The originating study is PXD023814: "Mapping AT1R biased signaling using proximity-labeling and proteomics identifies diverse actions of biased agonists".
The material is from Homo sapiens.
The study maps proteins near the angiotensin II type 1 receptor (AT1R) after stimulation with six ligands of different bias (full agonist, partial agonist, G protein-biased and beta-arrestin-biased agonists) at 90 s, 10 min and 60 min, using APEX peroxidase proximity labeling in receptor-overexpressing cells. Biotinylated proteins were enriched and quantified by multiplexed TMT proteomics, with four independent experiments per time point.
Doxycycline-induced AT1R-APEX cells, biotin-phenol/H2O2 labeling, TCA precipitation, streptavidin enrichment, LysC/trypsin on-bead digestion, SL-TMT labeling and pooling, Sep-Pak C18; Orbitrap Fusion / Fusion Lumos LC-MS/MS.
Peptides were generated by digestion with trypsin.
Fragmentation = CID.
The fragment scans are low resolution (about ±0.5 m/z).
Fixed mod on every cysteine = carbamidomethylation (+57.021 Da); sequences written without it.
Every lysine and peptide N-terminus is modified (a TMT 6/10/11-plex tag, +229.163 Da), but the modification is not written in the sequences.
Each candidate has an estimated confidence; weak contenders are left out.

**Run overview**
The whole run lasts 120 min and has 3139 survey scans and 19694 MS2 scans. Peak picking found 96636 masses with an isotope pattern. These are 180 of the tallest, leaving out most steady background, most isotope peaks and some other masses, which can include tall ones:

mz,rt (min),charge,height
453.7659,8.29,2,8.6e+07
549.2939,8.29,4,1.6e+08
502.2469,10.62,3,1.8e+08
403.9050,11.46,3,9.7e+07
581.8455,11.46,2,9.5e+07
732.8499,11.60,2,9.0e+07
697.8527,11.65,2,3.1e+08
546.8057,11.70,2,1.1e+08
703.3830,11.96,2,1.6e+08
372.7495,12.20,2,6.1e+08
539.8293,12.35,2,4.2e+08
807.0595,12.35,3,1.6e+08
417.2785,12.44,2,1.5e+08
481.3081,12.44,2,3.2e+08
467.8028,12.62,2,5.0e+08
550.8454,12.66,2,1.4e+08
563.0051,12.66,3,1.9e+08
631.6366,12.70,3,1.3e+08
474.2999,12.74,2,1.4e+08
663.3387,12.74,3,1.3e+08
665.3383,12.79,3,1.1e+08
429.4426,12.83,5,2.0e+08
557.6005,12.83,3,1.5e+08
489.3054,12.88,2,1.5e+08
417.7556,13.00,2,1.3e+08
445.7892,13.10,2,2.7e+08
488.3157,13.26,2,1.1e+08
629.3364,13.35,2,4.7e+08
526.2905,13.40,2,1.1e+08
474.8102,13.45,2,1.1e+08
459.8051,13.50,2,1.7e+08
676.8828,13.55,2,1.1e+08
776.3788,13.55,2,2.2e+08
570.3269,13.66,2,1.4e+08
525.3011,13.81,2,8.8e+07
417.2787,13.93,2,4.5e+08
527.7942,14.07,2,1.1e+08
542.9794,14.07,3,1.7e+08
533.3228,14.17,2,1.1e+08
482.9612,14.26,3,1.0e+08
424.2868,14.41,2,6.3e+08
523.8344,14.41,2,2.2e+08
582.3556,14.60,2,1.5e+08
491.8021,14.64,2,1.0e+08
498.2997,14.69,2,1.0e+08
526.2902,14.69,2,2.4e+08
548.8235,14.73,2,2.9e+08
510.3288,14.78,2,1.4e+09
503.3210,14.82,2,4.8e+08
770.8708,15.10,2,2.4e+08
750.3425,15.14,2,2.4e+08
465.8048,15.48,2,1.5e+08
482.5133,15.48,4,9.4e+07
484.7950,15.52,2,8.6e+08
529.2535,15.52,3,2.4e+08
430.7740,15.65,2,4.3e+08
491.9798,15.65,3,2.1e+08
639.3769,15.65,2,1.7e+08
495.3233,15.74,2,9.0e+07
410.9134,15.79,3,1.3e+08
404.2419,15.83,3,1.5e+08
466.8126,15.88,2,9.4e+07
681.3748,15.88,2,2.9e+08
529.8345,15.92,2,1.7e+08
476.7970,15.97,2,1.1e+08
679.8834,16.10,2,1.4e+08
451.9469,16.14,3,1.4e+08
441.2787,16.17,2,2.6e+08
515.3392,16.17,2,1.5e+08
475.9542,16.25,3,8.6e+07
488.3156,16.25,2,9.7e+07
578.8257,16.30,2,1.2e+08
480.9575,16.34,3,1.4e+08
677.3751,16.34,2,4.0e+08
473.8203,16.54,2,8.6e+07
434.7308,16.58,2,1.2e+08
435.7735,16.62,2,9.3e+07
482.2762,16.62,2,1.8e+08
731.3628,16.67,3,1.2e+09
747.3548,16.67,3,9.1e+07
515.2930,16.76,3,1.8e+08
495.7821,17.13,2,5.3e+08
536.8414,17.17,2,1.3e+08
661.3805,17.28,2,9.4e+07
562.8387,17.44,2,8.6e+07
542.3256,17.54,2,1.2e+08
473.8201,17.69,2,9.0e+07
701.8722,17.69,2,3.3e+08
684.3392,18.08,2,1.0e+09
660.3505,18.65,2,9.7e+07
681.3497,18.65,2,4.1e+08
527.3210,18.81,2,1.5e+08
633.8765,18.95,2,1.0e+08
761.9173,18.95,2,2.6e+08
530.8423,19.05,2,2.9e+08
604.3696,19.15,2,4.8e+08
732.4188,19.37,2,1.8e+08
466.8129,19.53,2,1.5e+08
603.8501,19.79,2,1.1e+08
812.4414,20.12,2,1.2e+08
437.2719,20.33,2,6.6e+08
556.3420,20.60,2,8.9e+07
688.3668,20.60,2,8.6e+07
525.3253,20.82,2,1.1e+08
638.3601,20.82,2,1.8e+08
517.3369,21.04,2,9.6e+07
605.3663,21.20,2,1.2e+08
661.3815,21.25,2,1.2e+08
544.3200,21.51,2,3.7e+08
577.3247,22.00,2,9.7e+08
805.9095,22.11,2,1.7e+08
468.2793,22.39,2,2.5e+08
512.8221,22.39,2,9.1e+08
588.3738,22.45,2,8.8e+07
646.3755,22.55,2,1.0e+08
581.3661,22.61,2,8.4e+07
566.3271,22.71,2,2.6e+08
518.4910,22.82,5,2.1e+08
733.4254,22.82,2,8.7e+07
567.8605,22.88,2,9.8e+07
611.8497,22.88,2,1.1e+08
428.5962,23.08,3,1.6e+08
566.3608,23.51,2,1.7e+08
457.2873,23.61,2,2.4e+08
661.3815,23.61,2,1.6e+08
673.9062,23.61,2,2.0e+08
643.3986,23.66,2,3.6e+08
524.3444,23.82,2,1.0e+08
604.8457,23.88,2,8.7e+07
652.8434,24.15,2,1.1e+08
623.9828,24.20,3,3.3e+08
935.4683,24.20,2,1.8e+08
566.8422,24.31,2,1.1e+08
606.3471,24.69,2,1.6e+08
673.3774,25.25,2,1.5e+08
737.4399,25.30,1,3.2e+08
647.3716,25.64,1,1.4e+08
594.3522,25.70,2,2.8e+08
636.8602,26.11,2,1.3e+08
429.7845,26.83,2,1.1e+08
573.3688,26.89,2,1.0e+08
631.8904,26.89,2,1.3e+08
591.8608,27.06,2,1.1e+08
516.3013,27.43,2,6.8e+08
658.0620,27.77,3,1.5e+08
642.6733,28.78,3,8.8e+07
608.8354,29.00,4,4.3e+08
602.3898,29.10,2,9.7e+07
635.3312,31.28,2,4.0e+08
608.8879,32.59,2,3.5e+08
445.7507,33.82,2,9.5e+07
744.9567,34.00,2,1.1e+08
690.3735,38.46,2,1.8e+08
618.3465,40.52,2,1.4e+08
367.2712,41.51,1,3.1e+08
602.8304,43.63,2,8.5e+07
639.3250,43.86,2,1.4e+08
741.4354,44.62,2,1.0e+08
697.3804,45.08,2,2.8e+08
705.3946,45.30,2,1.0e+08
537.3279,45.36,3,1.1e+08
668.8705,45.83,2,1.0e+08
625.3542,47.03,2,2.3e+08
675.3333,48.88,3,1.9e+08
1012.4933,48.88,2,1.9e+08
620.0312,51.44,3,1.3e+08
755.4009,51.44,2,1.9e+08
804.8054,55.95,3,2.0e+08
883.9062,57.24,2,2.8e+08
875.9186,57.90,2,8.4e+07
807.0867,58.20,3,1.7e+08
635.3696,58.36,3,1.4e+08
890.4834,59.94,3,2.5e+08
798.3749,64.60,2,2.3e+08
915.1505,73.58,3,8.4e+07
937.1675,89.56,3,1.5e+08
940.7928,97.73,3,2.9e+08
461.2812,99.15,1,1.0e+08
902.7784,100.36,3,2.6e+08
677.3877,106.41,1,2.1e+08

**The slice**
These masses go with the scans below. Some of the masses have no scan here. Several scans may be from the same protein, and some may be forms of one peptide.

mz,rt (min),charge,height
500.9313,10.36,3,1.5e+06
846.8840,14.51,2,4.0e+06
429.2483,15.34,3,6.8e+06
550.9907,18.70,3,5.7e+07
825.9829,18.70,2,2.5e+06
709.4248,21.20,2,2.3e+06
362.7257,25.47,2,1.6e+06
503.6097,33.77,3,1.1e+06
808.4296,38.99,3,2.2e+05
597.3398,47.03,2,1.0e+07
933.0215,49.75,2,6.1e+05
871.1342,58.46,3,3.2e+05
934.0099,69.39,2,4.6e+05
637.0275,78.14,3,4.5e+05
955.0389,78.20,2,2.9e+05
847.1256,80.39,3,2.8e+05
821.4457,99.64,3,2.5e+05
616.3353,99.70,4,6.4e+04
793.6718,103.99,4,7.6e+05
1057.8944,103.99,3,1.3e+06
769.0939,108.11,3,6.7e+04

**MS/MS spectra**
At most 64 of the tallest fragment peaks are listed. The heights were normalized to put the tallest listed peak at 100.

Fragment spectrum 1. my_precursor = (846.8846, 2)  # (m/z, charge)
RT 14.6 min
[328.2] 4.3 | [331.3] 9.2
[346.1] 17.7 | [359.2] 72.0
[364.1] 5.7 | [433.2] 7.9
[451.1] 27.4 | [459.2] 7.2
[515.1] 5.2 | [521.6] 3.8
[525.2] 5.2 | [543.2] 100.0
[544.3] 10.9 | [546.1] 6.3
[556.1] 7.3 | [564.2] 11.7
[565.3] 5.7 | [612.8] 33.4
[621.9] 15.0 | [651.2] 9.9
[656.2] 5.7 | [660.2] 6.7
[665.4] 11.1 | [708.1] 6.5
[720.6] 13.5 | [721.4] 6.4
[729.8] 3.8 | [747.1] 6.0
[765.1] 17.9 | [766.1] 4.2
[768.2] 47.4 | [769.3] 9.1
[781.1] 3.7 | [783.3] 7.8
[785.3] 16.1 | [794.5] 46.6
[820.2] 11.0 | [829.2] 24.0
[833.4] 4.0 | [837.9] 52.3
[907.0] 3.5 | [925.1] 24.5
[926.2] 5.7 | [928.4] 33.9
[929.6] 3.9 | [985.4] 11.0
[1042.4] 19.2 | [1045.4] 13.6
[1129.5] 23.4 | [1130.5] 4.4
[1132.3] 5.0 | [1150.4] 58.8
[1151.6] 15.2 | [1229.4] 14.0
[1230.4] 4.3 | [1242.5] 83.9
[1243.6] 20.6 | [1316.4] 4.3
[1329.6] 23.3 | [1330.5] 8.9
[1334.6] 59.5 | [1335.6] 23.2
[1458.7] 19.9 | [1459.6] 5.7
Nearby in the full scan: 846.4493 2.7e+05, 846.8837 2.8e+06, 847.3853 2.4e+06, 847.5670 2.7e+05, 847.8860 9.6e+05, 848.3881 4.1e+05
Matches:
  EPSPQCGGSLSEES - 99%
From: NHS-like protein 1 (NHSL1, Q5SYE7)
What each peak is: y3 364.1, y4 451.1, y5 564.2, y6 651.2, y7 708.1, y8 765.1, y11 1150.4, y13 1334.6, b1 359.2, b3 543.2, b5 768.2, b6 928.4, b7 985.4, b8 1042.4, b9 1129.5, b10 1242.5, b11 1329.6, b12 1458.7, y3-H2O 346.1, y4-H2O 433.2, y5-H2O 546.1, y13-H2O 1316.4, b3-H2O 525.2, a1 331.3, a3 515.1, precursor-H2O++ 837.9, b3 13C 544.3, y5 13C 565.3, y8 13C 766.1, b5 13C 769.3, b6 13C 929.6, b9 13C 1130.5, b10 13C 1243.6, b11 13C 1330.5, y13 13C 1335.6, b12 13C 1459.6

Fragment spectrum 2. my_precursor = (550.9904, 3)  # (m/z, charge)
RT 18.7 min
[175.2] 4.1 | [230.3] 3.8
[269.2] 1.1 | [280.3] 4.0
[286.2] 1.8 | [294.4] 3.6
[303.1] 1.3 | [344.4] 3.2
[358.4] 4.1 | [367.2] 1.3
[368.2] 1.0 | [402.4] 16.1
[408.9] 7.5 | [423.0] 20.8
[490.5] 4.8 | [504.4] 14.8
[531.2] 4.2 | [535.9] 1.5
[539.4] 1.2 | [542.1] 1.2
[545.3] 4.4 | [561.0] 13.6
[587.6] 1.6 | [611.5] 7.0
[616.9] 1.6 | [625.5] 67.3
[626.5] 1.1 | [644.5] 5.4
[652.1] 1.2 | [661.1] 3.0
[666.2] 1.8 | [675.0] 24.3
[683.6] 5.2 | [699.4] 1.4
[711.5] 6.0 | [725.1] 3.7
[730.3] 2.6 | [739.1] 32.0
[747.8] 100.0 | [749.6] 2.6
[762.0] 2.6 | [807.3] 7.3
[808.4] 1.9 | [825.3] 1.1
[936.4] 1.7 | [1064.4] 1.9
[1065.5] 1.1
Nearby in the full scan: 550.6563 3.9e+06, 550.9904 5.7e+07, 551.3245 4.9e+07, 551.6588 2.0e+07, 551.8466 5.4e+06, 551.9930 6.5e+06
Matches:
  KQEYLEVQR - 99%
From: Hepatocyte growth factor-regulated tyrosine kinase substrate (HGS, O14964)
What each peak is: y1 175.2, y3 402.4, y4 531.2, y5 644.5, y6 807.3, b1++ 294.4, b2++ 358.4, b3++ 423.0, b4++ 504.4, b5++ 561.0, b6++ 625.5, b7++ 675.0, b8++ 739.1, precursor-H2O+++ 545.3, y6 13C 808.4

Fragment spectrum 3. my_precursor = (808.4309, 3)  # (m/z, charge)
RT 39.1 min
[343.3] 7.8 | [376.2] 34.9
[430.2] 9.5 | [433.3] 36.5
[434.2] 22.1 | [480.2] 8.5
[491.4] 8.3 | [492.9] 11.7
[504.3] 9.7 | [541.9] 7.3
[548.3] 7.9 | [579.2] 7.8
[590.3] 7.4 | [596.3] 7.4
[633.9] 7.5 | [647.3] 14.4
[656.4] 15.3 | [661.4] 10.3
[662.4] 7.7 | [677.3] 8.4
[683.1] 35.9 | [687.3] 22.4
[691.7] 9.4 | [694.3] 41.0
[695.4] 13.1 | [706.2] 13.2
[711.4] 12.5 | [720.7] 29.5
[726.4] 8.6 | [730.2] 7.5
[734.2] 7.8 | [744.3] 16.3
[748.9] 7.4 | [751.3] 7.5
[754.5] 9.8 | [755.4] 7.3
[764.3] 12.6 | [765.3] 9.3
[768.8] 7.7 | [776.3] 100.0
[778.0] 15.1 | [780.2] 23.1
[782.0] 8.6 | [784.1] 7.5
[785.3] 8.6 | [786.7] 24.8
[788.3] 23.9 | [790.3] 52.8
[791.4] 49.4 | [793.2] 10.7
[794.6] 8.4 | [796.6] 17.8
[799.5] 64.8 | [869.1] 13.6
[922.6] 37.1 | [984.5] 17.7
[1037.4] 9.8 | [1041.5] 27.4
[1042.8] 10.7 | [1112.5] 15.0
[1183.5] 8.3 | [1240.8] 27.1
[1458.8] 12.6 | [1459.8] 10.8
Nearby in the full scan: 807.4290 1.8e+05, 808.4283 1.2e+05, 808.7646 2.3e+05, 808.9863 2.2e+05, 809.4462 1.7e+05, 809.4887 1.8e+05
Matches:
  LSPGSGGPEAQTAGPVTPASISGR - 90%
From: Pericentrin (PCNT, O95613)
What each peak is: y6 590.3, y7 687.3, y8 788.3, y10 984.5, y10++ 492.9, y11 1041.5, y12 1112.5, b1 343.3, b2 430.2, b7 785.3, b10++ 541.9, b12++ 656.4, b13++ 691.7, b14++ 720.7, b15++ 768.8, b17++ 869.1, b12-H2O++ 647.3, b13-H2O++ 683.1, b14-H2O++ 711.4

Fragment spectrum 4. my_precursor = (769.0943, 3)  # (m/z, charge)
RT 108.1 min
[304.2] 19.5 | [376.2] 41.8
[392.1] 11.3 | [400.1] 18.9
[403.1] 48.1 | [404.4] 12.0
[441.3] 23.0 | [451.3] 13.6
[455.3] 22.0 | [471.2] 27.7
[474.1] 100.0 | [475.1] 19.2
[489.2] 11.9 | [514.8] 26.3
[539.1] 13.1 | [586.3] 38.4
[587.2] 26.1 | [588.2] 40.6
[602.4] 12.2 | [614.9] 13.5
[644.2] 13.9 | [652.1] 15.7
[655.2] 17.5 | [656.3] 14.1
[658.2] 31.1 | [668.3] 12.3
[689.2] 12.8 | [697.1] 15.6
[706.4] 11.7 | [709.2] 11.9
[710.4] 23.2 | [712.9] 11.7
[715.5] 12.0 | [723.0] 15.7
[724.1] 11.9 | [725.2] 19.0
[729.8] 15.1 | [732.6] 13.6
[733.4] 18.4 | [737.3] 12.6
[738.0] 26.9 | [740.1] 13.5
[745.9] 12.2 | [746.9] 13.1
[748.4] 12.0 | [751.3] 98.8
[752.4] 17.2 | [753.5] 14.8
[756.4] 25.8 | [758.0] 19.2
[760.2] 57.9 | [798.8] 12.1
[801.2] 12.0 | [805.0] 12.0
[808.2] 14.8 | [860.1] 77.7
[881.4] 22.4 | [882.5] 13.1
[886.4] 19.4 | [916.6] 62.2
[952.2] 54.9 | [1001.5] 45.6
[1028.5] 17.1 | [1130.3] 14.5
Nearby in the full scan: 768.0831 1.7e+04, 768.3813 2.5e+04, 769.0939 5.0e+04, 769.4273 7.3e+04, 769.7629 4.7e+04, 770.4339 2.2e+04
Matches:
  AVAPSIIFFDELDALAVER - 99%
From: ATPase family gene 2 protein homolog A (AFG2A, Q8NB90)
What each peak is: y2 304.2, y3 403.1, y4 474.1, y5 587.2, y6 658.2, y8 886.4, y12++ 712.9, b2 400.1, b3 471.2, b5 655.2, b7 881.4, b8 1028.5, b9++ 588.2, b11++ 710.4, b14++ 860.1, b15++ 916.6, b16++ 952.2, b17++ 1001.5, b12-H2O++ 758.0, y4 13C 475.1, b7 13C 882.5

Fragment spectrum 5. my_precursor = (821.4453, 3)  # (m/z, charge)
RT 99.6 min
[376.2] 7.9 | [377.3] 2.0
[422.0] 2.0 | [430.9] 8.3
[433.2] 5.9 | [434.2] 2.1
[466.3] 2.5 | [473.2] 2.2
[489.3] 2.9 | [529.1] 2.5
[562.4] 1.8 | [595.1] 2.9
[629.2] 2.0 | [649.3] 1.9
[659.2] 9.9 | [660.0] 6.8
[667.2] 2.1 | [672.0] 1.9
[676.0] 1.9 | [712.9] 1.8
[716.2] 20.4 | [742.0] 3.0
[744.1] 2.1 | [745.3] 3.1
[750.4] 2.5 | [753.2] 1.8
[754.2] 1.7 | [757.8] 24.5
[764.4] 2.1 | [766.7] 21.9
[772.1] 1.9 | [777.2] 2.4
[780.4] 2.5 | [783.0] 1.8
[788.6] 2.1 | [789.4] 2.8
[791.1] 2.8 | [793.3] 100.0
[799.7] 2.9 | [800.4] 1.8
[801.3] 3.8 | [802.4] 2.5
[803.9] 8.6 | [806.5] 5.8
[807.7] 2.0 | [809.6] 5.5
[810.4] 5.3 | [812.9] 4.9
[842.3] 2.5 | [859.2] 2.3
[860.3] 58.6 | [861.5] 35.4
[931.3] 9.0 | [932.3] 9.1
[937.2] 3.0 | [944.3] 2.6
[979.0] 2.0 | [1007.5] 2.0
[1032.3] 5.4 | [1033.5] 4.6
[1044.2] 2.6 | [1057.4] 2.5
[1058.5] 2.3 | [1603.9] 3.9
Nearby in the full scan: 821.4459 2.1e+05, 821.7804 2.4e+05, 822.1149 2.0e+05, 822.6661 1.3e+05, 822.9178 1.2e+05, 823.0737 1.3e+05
Matches:
  GTSLENLIMEITAPDSQGK - 90%
From: Microtubule-actin cross-linking factor 1, isoforms 1/2/3/4/5 (MACF1, Q9UPN3)
What each peak is: y1 376.2, y2 433.2, y6 860.3, y6++ 430.9, y7 931.3, y7++ 466.3, y8 1032.3, b7 944.3, b8 1057.4, b10++ 659.2, b11++ 716.2, b12++ 766.7, b18++ 1044.2, y5-H2O 745.3, y6-H2O 842.3, b13-H2O++ 793.3, b12-H2O++ or b12-NH3++ 757.8, y1 13C 377.3, y2 13C 434.2

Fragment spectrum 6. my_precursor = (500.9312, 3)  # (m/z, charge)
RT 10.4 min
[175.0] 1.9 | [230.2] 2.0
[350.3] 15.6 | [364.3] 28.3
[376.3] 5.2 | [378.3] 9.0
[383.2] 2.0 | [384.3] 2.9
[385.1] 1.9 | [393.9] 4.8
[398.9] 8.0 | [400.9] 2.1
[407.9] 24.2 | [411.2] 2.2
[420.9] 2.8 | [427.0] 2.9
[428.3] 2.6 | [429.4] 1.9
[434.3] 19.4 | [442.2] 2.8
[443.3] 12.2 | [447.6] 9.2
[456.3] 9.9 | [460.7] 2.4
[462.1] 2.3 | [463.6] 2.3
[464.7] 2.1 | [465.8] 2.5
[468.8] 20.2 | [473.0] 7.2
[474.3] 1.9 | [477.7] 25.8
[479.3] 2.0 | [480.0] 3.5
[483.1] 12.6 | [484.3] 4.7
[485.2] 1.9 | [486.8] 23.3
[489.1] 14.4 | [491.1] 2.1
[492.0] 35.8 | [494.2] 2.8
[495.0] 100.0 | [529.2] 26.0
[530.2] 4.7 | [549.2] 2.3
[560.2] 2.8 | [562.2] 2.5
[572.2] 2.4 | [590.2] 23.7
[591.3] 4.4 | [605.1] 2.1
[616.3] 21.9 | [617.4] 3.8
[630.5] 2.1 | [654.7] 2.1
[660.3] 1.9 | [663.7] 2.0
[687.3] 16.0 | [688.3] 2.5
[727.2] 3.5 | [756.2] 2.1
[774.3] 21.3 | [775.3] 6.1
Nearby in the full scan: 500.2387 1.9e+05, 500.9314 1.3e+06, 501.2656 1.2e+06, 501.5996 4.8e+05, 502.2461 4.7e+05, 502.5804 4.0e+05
Matches:
  CSLHSASPASVR - 99%
From: NHS-like protein 3 (NHSL3, Q9P206)
What each peak is: y1 175.0, y5 529.2, y6 616.3, y7 687.3, y8 774.3, y9++ 456.3, b3 590.2, b4 727.2, b4++ 364.3, b5++ 407.9, b6++ 443.3, b7++ 486.8, b3-H2O 572.2, b6-H2O++ 434.3, b7-H2O++ 477.7, y9-NH3++ or y9-H2O++ 447.6, precursor-H2O+++ 495.0, y5 13C 530.2, b3 13C 591.3, y6 13C 617.4, y7 13C 688.3, y8 13C 775.3

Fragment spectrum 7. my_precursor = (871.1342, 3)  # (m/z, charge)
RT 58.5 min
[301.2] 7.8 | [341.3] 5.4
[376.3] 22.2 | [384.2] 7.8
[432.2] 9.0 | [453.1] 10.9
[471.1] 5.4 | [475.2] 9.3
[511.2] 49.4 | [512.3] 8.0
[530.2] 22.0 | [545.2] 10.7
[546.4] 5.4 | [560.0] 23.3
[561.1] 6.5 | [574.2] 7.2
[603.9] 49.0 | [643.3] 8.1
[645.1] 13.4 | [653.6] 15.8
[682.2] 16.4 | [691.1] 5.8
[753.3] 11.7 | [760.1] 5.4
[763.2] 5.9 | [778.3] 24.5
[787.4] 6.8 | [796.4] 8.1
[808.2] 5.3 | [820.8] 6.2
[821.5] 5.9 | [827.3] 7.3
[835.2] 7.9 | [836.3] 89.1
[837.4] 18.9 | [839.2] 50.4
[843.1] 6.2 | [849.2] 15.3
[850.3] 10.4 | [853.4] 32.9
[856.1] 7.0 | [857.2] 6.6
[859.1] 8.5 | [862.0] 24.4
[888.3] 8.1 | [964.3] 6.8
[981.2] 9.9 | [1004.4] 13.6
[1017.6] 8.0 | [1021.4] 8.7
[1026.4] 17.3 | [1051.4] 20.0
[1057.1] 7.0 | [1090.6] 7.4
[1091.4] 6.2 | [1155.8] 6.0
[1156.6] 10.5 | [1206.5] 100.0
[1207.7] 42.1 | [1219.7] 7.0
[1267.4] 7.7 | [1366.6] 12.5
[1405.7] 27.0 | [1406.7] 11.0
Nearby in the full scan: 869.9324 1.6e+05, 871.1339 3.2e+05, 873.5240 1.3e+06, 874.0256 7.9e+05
Matches:
  APLPPMPASQSVPQDLAHIQER - 99%
From: Cordon-bleu protein-like 1 (COBLL1, Q53SF7)
What each peak is: y3 432.2, y4 545.2, y5 682.2, y6 753.3, y8 981.2, y10 1206.5, y10++ 603.9, y16++ 888.3, y19++ 1051.4, y21++ 1155.8, b1 301.2, b3 511.2, b6 836.3, b8 1004.4, b12 1405.7, b19++ 1090.6, y8-NH3 964.3, b11++ or y11++ 653.6, b3 13C 512.3, b6 13C 837.4, y10 13C 1207.7, b12 13C 1406.7

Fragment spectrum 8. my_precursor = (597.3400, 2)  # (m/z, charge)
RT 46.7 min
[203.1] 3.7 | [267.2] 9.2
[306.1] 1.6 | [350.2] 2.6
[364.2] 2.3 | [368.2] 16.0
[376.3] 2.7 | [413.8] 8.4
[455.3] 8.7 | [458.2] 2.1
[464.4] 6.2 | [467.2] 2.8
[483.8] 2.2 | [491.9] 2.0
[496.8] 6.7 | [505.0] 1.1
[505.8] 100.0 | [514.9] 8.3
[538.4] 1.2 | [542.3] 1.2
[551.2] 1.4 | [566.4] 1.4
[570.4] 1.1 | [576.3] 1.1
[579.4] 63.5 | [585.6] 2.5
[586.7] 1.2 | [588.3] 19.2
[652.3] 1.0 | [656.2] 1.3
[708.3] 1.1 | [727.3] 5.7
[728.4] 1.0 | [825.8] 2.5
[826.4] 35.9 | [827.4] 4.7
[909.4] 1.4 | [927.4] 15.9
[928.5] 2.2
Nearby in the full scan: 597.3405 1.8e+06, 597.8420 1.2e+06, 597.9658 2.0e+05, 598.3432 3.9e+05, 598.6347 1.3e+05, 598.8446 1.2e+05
Matches:
  ALQNAVTTF - 99%
From: Hepatocyte growth factor-regulated tyrosine kinase substrate (HGS, O14964)
What each peak is: y2 267.2, y3 368.2, y4 467.2, b5 727.3, b6 826.4, b7 927.4, y3-H2O 350.2, precursor-H2O++ 588.3, b5 13C 728.4, b6 13C 827.4, b7 13C 928.5

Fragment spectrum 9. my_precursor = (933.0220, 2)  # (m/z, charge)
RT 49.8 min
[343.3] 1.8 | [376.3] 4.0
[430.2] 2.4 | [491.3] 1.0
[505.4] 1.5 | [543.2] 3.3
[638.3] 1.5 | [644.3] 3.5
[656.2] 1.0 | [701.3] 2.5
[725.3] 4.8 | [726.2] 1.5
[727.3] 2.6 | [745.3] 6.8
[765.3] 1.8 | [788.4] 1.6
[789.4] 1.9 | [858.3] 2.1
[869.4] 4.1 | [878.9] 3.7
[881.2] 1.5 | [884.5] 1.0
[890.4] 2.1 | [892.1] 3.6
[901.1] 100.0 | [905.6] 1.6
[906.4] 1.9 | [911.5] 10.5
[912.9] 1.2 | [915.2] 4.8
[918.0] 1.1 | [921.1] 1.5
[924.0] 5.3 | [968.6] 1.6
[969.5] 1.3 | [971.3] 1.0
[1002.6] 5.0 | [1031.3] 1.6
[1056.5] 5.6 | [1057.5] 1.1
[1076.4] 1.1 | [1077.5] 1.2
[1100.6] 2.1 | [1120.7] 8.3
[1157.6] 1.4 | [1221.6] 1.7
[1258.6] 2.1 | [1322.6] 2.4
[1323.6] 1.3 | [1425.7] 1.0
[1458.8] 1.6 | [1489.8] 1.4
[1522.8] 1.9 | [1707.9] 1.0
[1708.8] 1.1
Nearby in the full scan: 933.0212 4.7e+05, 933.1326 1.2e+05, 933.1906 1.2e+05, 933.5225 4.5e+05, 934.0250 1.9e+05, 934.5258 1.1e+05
Matches:
  LSITTPEEM[+15.9949]IEK - 99%
From: Coxsackievirus and adenovirus receptor (CXADR, P78310)
What each peak is: y1 376.3, y7 1120.7, y9 1322.6, b2 430.2, b3 543.2, b4 644.3, b5 745.3, b8 1100.6, b5-H2O 727.3, precursor-H2O++ 924.0, y9 13C 1323.6

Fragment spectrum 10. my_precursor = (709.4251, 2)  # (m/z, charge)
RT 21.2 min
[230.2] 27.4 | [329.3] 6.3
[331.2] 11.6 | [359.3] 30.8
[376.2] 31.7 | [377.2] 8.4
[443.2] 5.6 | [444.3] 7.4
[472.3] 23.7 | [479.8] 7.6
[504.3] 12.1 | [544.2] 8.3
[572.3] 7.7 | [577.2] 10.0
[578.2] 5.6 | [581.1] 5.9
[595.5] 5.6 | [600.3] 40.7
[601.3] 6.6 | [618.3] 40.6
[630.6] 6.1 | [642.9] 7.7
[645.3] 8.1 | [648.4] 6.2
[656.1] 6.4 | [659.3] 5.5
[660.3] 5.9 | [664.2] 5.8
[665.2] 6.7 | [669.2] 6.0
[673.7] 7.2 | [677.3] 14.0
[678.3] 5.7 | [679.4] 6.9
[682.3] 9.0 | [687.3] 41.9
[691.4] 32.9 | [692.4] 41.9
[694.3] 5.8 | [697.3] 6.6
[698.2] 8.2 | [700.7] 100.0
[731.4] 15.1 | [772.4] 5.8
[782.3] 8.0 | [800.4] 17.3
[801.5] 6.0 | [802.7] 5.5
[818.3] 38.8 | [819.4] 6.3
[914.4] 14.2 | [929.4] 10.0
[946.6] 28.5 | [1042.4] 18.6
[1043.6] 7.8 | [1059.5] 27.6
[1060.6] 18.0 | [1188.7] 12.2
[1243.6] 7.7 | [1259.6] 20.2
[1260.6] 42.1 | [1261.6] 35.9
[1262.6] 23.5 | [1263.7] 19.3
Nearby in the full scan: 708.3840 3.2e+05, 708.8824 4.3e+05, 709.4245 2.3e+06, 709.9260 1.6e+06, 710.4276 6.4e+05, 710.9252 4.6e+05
Matches:
  ELQSINQK - 99%
From: Microtubule-actin cross-linking factor 1, isoforms 1/2/3/4/5 (MACF1, Q9UPN3)
What each peak is: y1 376.2, y2 504.3, y3 618.3, y4 731.4, y5 818.3, y6 946.6, y7 1059.5, b1 359.3, b2 472.3, b3 600.3, b4 687.3, b5 800.4, b6 914.4, b7 1042.4, y6-NH3 929.4, b4-H2O 669.2, b5-H2O 782.3, a1 331.2, a2 444.3, a3 572.3, a4 659.3, a5 772.4, precursor-H2O++ 700.7, y1 13C 377.2, y5 13C 819.4, y7 13C 1060.6

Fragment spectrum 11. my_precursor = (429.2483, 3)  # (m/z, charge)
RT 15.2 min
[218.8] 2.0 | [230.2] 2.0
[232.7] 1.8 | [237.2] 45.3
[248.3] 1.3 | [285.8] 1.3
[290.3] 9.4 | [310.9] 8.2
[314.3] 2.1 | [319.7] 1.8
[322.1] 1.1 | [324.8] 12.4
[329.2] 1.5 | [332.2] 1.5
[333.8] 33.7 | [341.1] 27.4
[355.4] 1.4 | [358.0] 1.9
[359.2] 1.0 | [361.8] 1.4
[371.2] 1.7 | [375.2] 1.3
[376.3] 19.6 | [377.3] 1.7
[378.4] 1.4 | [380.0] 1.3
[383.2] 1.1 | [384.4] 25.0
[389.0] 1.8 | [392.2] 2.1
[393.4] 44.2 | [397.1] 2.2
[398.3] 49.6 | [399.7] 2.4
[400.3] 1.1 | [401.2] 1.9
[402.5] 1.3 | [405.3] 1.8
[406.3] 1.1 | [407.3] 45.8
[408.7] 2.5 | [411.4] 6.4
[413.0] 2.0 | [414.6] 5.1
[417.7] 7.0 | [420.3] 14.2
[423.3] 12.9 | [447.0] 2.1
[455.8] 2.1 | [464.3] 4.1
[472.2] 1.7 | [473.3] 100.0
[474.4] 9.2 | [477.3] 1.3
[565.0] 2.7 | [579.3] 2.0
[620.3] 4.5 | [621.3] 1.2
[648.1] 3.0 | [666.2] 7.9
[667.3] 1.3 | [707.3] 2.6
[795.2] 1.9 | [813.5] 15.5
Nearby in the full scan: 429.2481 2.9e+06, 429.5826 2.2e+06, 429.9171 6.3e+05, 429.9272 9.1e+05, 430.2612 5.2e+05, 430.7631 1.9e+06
Matches:
  PHDSFPK - 95%
From: NHS-like protein 3 (NHSL3, Q9P206)
What each peak is: y1 376.3, y2 473.3, y2++ 237.2, y3 620.3, y3++ 310.9, y4 707.3, b2 464.3, b3 579.3, b3++ 290.3, b4 666.2, b4++ 333.8, b5 813.5, b5++ 407.3, b6++ 455.8, b4-H2O++ 324.8, b5-H2O++ 398.3, precursor-H2O+++ 423.3, y1 13C 377.3, y2 13C 474.4, y3 13C 621.3, b4 13C 667.3

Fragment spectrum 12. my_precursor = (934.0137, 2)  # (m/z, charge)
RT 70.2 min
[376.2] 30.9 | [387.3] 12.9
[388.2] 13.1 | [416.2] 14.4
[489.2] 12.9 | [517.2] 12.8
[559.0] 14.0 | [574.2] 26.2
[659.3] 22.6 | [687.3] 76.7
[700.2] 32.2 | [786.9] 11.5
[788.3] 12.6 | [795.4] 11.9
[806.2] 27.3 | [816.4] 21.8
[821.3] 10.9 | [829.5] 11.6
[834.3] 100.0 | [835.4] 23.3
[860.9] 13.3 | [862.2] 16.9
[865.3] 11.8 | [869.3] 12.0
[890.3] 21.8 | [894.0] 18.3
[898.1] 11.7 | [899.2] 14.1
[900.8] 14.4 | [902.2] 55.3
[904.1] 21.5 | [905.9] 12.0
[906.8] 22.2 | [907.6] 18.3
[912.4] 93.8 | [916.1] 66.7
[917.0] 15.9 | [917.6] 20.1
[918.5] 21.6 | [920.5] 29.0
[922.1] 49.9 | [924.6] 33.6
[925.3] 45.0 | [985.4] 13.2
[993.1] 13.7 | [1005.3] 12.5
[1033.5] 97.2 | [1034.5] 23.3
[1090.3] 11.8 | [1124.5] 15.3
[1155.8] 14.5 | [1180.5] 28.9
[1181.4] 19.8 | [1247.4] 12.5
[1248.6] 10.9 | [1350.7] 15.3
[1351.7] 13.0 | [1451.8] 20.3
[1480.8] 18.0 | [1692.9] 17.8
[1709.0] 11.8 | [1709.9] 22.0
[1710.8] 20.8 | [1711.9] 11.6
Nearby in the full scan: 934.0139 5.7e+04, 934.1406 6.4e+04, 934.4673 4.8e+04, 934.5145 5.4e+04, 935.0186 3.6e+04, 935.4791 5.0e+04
Matches:
  GETGLFPASYVEIVR - 99%
From: Sorting nexin-33 (SNX33, Q8WV41)
What each peak is: y3 387.3, y7 865.3, y9 1033.5, y10 1180.5, y12 1350.7, y13 1451.8, b2 416.2, b4 574.2, b5 687.3, b6 834.3, b14 1692.9, b6-H2O 816.4, a2 388.2, a3 489.2, a5 659.3, b3 or y9++ 517.2, precursor-H2O++ 925.3, b6 13C 835.4, y9 13C 1034.5, y10 13C 1181.4

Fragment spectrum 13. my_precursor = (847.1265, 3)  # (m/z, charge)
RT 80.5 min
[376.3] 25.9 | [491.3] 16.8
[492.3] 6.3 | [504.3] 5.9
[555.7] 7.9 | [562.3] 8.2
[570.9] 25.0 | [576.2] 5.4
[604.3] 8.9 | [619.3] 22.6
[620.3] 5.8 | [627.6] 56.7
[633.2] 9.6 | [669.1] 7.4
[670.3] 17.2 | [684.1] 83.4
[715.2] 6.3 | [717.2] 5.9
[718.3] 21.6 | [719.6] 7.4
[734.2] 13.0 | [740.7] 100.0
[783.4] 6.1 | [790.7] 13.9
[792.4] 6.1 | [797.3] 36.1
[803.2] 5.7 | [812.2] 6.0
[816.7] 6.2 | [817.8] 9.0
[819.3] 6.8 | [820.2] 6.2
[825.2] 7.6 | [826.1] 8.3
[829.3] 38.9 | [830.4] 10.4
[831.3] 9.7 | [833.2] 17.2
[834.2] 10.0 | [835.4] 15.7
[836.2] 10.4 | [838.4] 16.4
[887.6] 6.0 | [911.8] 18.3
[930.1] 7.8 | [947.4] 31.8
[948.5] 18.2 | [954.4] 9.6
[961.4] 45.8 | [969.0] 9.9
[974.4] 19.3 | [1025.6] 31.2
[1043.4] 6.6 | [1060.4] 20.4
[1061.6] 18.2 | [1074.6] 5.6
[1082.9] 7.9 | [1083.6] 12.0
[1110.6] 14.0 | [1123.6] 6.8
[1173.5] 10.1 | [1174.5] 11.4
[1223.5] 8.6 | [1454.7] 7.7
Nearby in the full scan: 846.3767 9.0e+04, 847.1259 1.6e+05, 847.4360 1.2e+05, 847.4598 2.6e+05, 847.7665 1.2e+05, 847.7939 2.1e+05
Matches:
  AYNHYFDLIIINDNLDK - 99%
From: Protein PALS2 (PALS2, Q9NZW5)
What each peak is: y1 376.3, y2 491.3, y3 604.3, y4 718.3, y5 833.2, y6 947.4, y7 1060.4, y8 1173.5, b4 715.2, b7++ 570.9, b8++ 627.6, b9++ 684.1, b10++ 740.7, b11++ 797.3, b13++ 911.8, b16++ 1082.9, y7-NH3 1043.4, y2 13C 492.3, y5 13C 834.2, y6 13C 948.5

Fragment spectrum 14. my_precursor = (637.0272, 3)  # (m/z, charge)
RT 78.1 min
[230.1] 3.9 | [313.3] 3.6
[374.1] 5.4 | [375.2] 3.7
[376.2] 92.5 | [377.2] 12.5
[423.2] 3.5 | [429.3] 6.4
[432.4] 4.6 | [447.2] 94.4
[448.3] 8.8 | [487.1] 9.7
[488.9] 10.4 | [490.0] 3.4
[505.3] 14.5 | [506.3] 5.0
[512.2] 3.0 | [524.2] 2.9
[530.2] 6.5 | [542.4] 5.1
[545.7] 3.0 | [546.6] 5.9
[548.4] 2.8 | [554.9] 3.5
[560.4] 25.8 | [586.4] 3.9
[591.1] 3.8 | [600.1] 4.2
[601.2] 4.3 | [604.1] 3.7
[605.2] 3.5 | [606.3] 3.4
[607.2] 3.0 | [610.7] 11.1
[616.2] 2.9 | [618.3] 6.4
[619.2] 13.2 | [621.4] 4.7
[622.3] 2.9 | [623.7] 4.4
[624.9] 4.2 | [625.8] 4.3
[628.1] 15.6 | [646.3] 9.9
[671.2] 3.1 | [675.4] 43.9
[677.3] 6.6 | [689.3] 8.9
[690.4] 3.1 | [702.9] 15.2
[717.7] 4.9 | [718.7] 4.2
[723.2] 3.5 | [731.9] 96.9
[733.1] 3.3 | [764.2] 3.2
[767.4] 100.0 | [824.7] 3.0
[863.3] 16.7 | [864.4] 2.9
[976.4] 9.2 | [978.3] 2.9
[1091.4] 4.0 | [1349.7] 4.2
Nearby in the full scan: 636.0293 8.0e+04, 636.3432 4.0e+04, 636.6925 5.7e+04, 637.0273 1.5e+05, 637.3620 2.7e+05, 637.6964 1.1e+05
Matches:
  NSVFSVLDEEIAK - 99%
From: Microtubule-actin cross-linking factor 1, isoforms 1/2/3/4/5 (MACF1, Q9UPN3)
What each peak is: y1 376.2, y2 447.2, y3 560.4, y4 689.3, b3 530.2, b4 677.3, b5 764.2, b6 863.3, b7 976.4, b7++ 488.9, b8 1091.4, b9++ 610.7, b10 1349.7, b10++ 675.4, b11++ 731.9, b12++ 767.4, b3-H2O 512.2, y1 13C 377.2, y2 13C 448.3, b6 13C 864.4

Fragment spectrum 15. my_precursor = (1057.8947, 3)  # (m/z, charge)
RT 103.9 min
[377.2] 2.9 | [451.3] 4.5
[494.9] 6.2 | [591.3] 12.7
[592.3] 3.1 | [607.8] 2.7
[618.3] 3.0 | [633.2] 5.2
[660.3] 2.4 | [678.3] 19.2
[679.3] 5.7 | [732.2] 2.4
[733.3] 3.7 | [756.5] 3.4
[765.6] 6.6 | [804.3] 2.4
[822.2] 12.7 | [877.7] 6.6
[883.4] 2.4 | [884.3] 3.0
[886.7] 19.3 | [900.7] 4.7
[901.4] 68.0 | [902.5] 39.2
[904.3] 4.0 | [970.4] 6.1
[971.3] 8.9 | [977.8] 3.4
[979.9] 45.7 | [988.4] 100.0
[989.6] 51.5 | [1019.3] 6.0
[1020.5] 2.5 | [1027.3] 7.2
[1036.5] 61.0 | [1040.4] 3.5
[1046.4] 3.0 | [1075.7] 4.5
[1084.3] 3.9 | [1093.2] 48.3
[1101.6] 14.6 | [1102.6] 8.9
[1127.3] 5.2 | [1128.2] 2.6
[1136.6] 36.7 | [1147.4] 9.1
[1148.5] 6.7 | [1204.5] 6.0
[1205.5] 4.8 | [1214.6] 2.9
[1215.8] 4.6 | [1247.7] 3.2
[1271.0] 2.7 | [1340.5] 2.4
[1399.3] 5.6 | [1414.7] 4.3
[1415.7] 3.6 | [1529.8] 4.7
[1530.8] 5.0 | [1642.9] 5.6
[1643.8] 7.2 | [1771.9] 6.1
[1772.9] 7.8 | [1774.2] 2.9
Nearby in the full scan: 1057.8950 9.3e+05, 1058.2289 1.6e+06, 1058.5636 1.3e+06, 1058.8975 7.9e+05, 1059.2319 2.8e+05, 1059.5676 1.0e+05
Matches:
  FTLSPEDQGPLDIEWLISPADNQK - 99%
From: Coxsackievirus and adenovirus receptor (CXADR, P78310)
What each peak is: y3 618.3, y4 733.3, y5 804.3, y6 901.4, y6++ 451.3, y7 988.4, y8 1101.6, y9 1214.6, y9++ 607.8, y20++ 1247.7, b1 377.2, b3 591.3, b4 678.3, b6 904.3, b7 1019.3, b8 1147.4, b9 1204.5, b11 1414.7, b14 1771.9, b14++ 886.7, b15++ 979.9, b16++ 1036.5, b18++ 1136.6, y6-H2O 883.4, y7-NH3 971.3, b4-H2O 660.3, y12++ or b13++ 822.2, b3 13C 592.3, b4 13C 679.3, y6 13C 902.5, y7 13C 989.6, b7 13C 1020.5, y8 13C 1102.6, b8 13C 1148.5, b9 13C 1205.5, b11 13C 1415.7, b14 13C 1772.9

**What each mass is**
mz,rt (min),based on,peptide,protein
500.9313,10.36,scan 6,CSLHSASPASVR,NHSL3
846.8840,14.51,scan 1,EPSPQCGGSLSEES,NHSL1
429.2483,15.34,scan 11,PHDSFPK,NHSL3
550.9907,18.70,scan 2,KQEYLEVQR,HGS
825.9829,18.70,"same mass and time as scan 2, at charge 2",KQEYLEVQR,HGS
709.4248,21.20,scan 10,ELQSINQK,MACF1
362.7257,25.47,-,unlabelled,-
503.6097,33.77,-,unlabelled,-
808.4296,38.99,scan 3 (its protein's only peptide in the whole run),LSPGSGGPEAQTAGPVTPASISGR,PCNT (rests on one peptide)
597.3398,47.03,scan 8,ALQNAVTTF,HGS
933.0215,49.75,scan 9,LSITTPEEM[+15.9949]IEK,CXADR
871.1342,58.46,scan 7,APLPPMPASQSVPQDLAHIQER,COBLL1
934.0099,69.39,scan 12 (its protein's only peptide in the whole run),GETGLFPASYVEIVR,SNX33 (rests on one peptide)
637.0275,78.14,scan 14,NSVFSVLDEEIAK,MACF1
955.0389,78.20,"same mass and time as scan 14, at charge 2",NSVFSVLDEEIAK,MACF1
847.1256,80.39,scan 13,AYNHYFDLIIINDNLDK,PALS2
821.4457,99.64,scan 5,GTSLENLIMEITAPDSQGK,MACF1
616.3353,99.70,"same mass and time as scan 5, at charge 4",GTSLENLIMEITAPDSQGK,MACF1
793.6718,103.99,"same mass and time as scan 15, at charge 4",FTLSPEDQGPLDIEWLISPADNQK,CXADR
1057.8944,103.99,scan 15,FTLSPEDQGPLDIEWLISPADNQK,CXADR
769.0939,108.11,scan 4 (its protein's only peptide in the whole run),AVAPSIIFFDELDALAVER,AFG2A (rests on one peptide)

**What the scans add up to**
- Scans 2 and 8: 2 peptides of Hepatocyte growth factor-regulated tyrosine kinase substrate (HGS, O14964). These scans cover residues 411-419 and 521-529 of its 777 residues.
- Scans 5, 10 and 14: 3 peptides of Microtubule-actin cross-linking factor 1, isoforms 1/2/3/4/5 (MACF1, Q9UPN3). These scans cover residues 1211-1223, 4390-4408 and 4661-4668 of its 7388 residues.
- Scans 6 and 11: 2 peptides of NHS-like protein 3 (NHSL3, Q9P206). These scans cover residues 142-148 and 321-332 of its 1035 residues.
- Scans 9 and 15: 2 peptides of Coxsackievirus and adenovirus receptor (CXADR, P78310). These scans cover residues 20-31 and 43-66 of its 365 residues.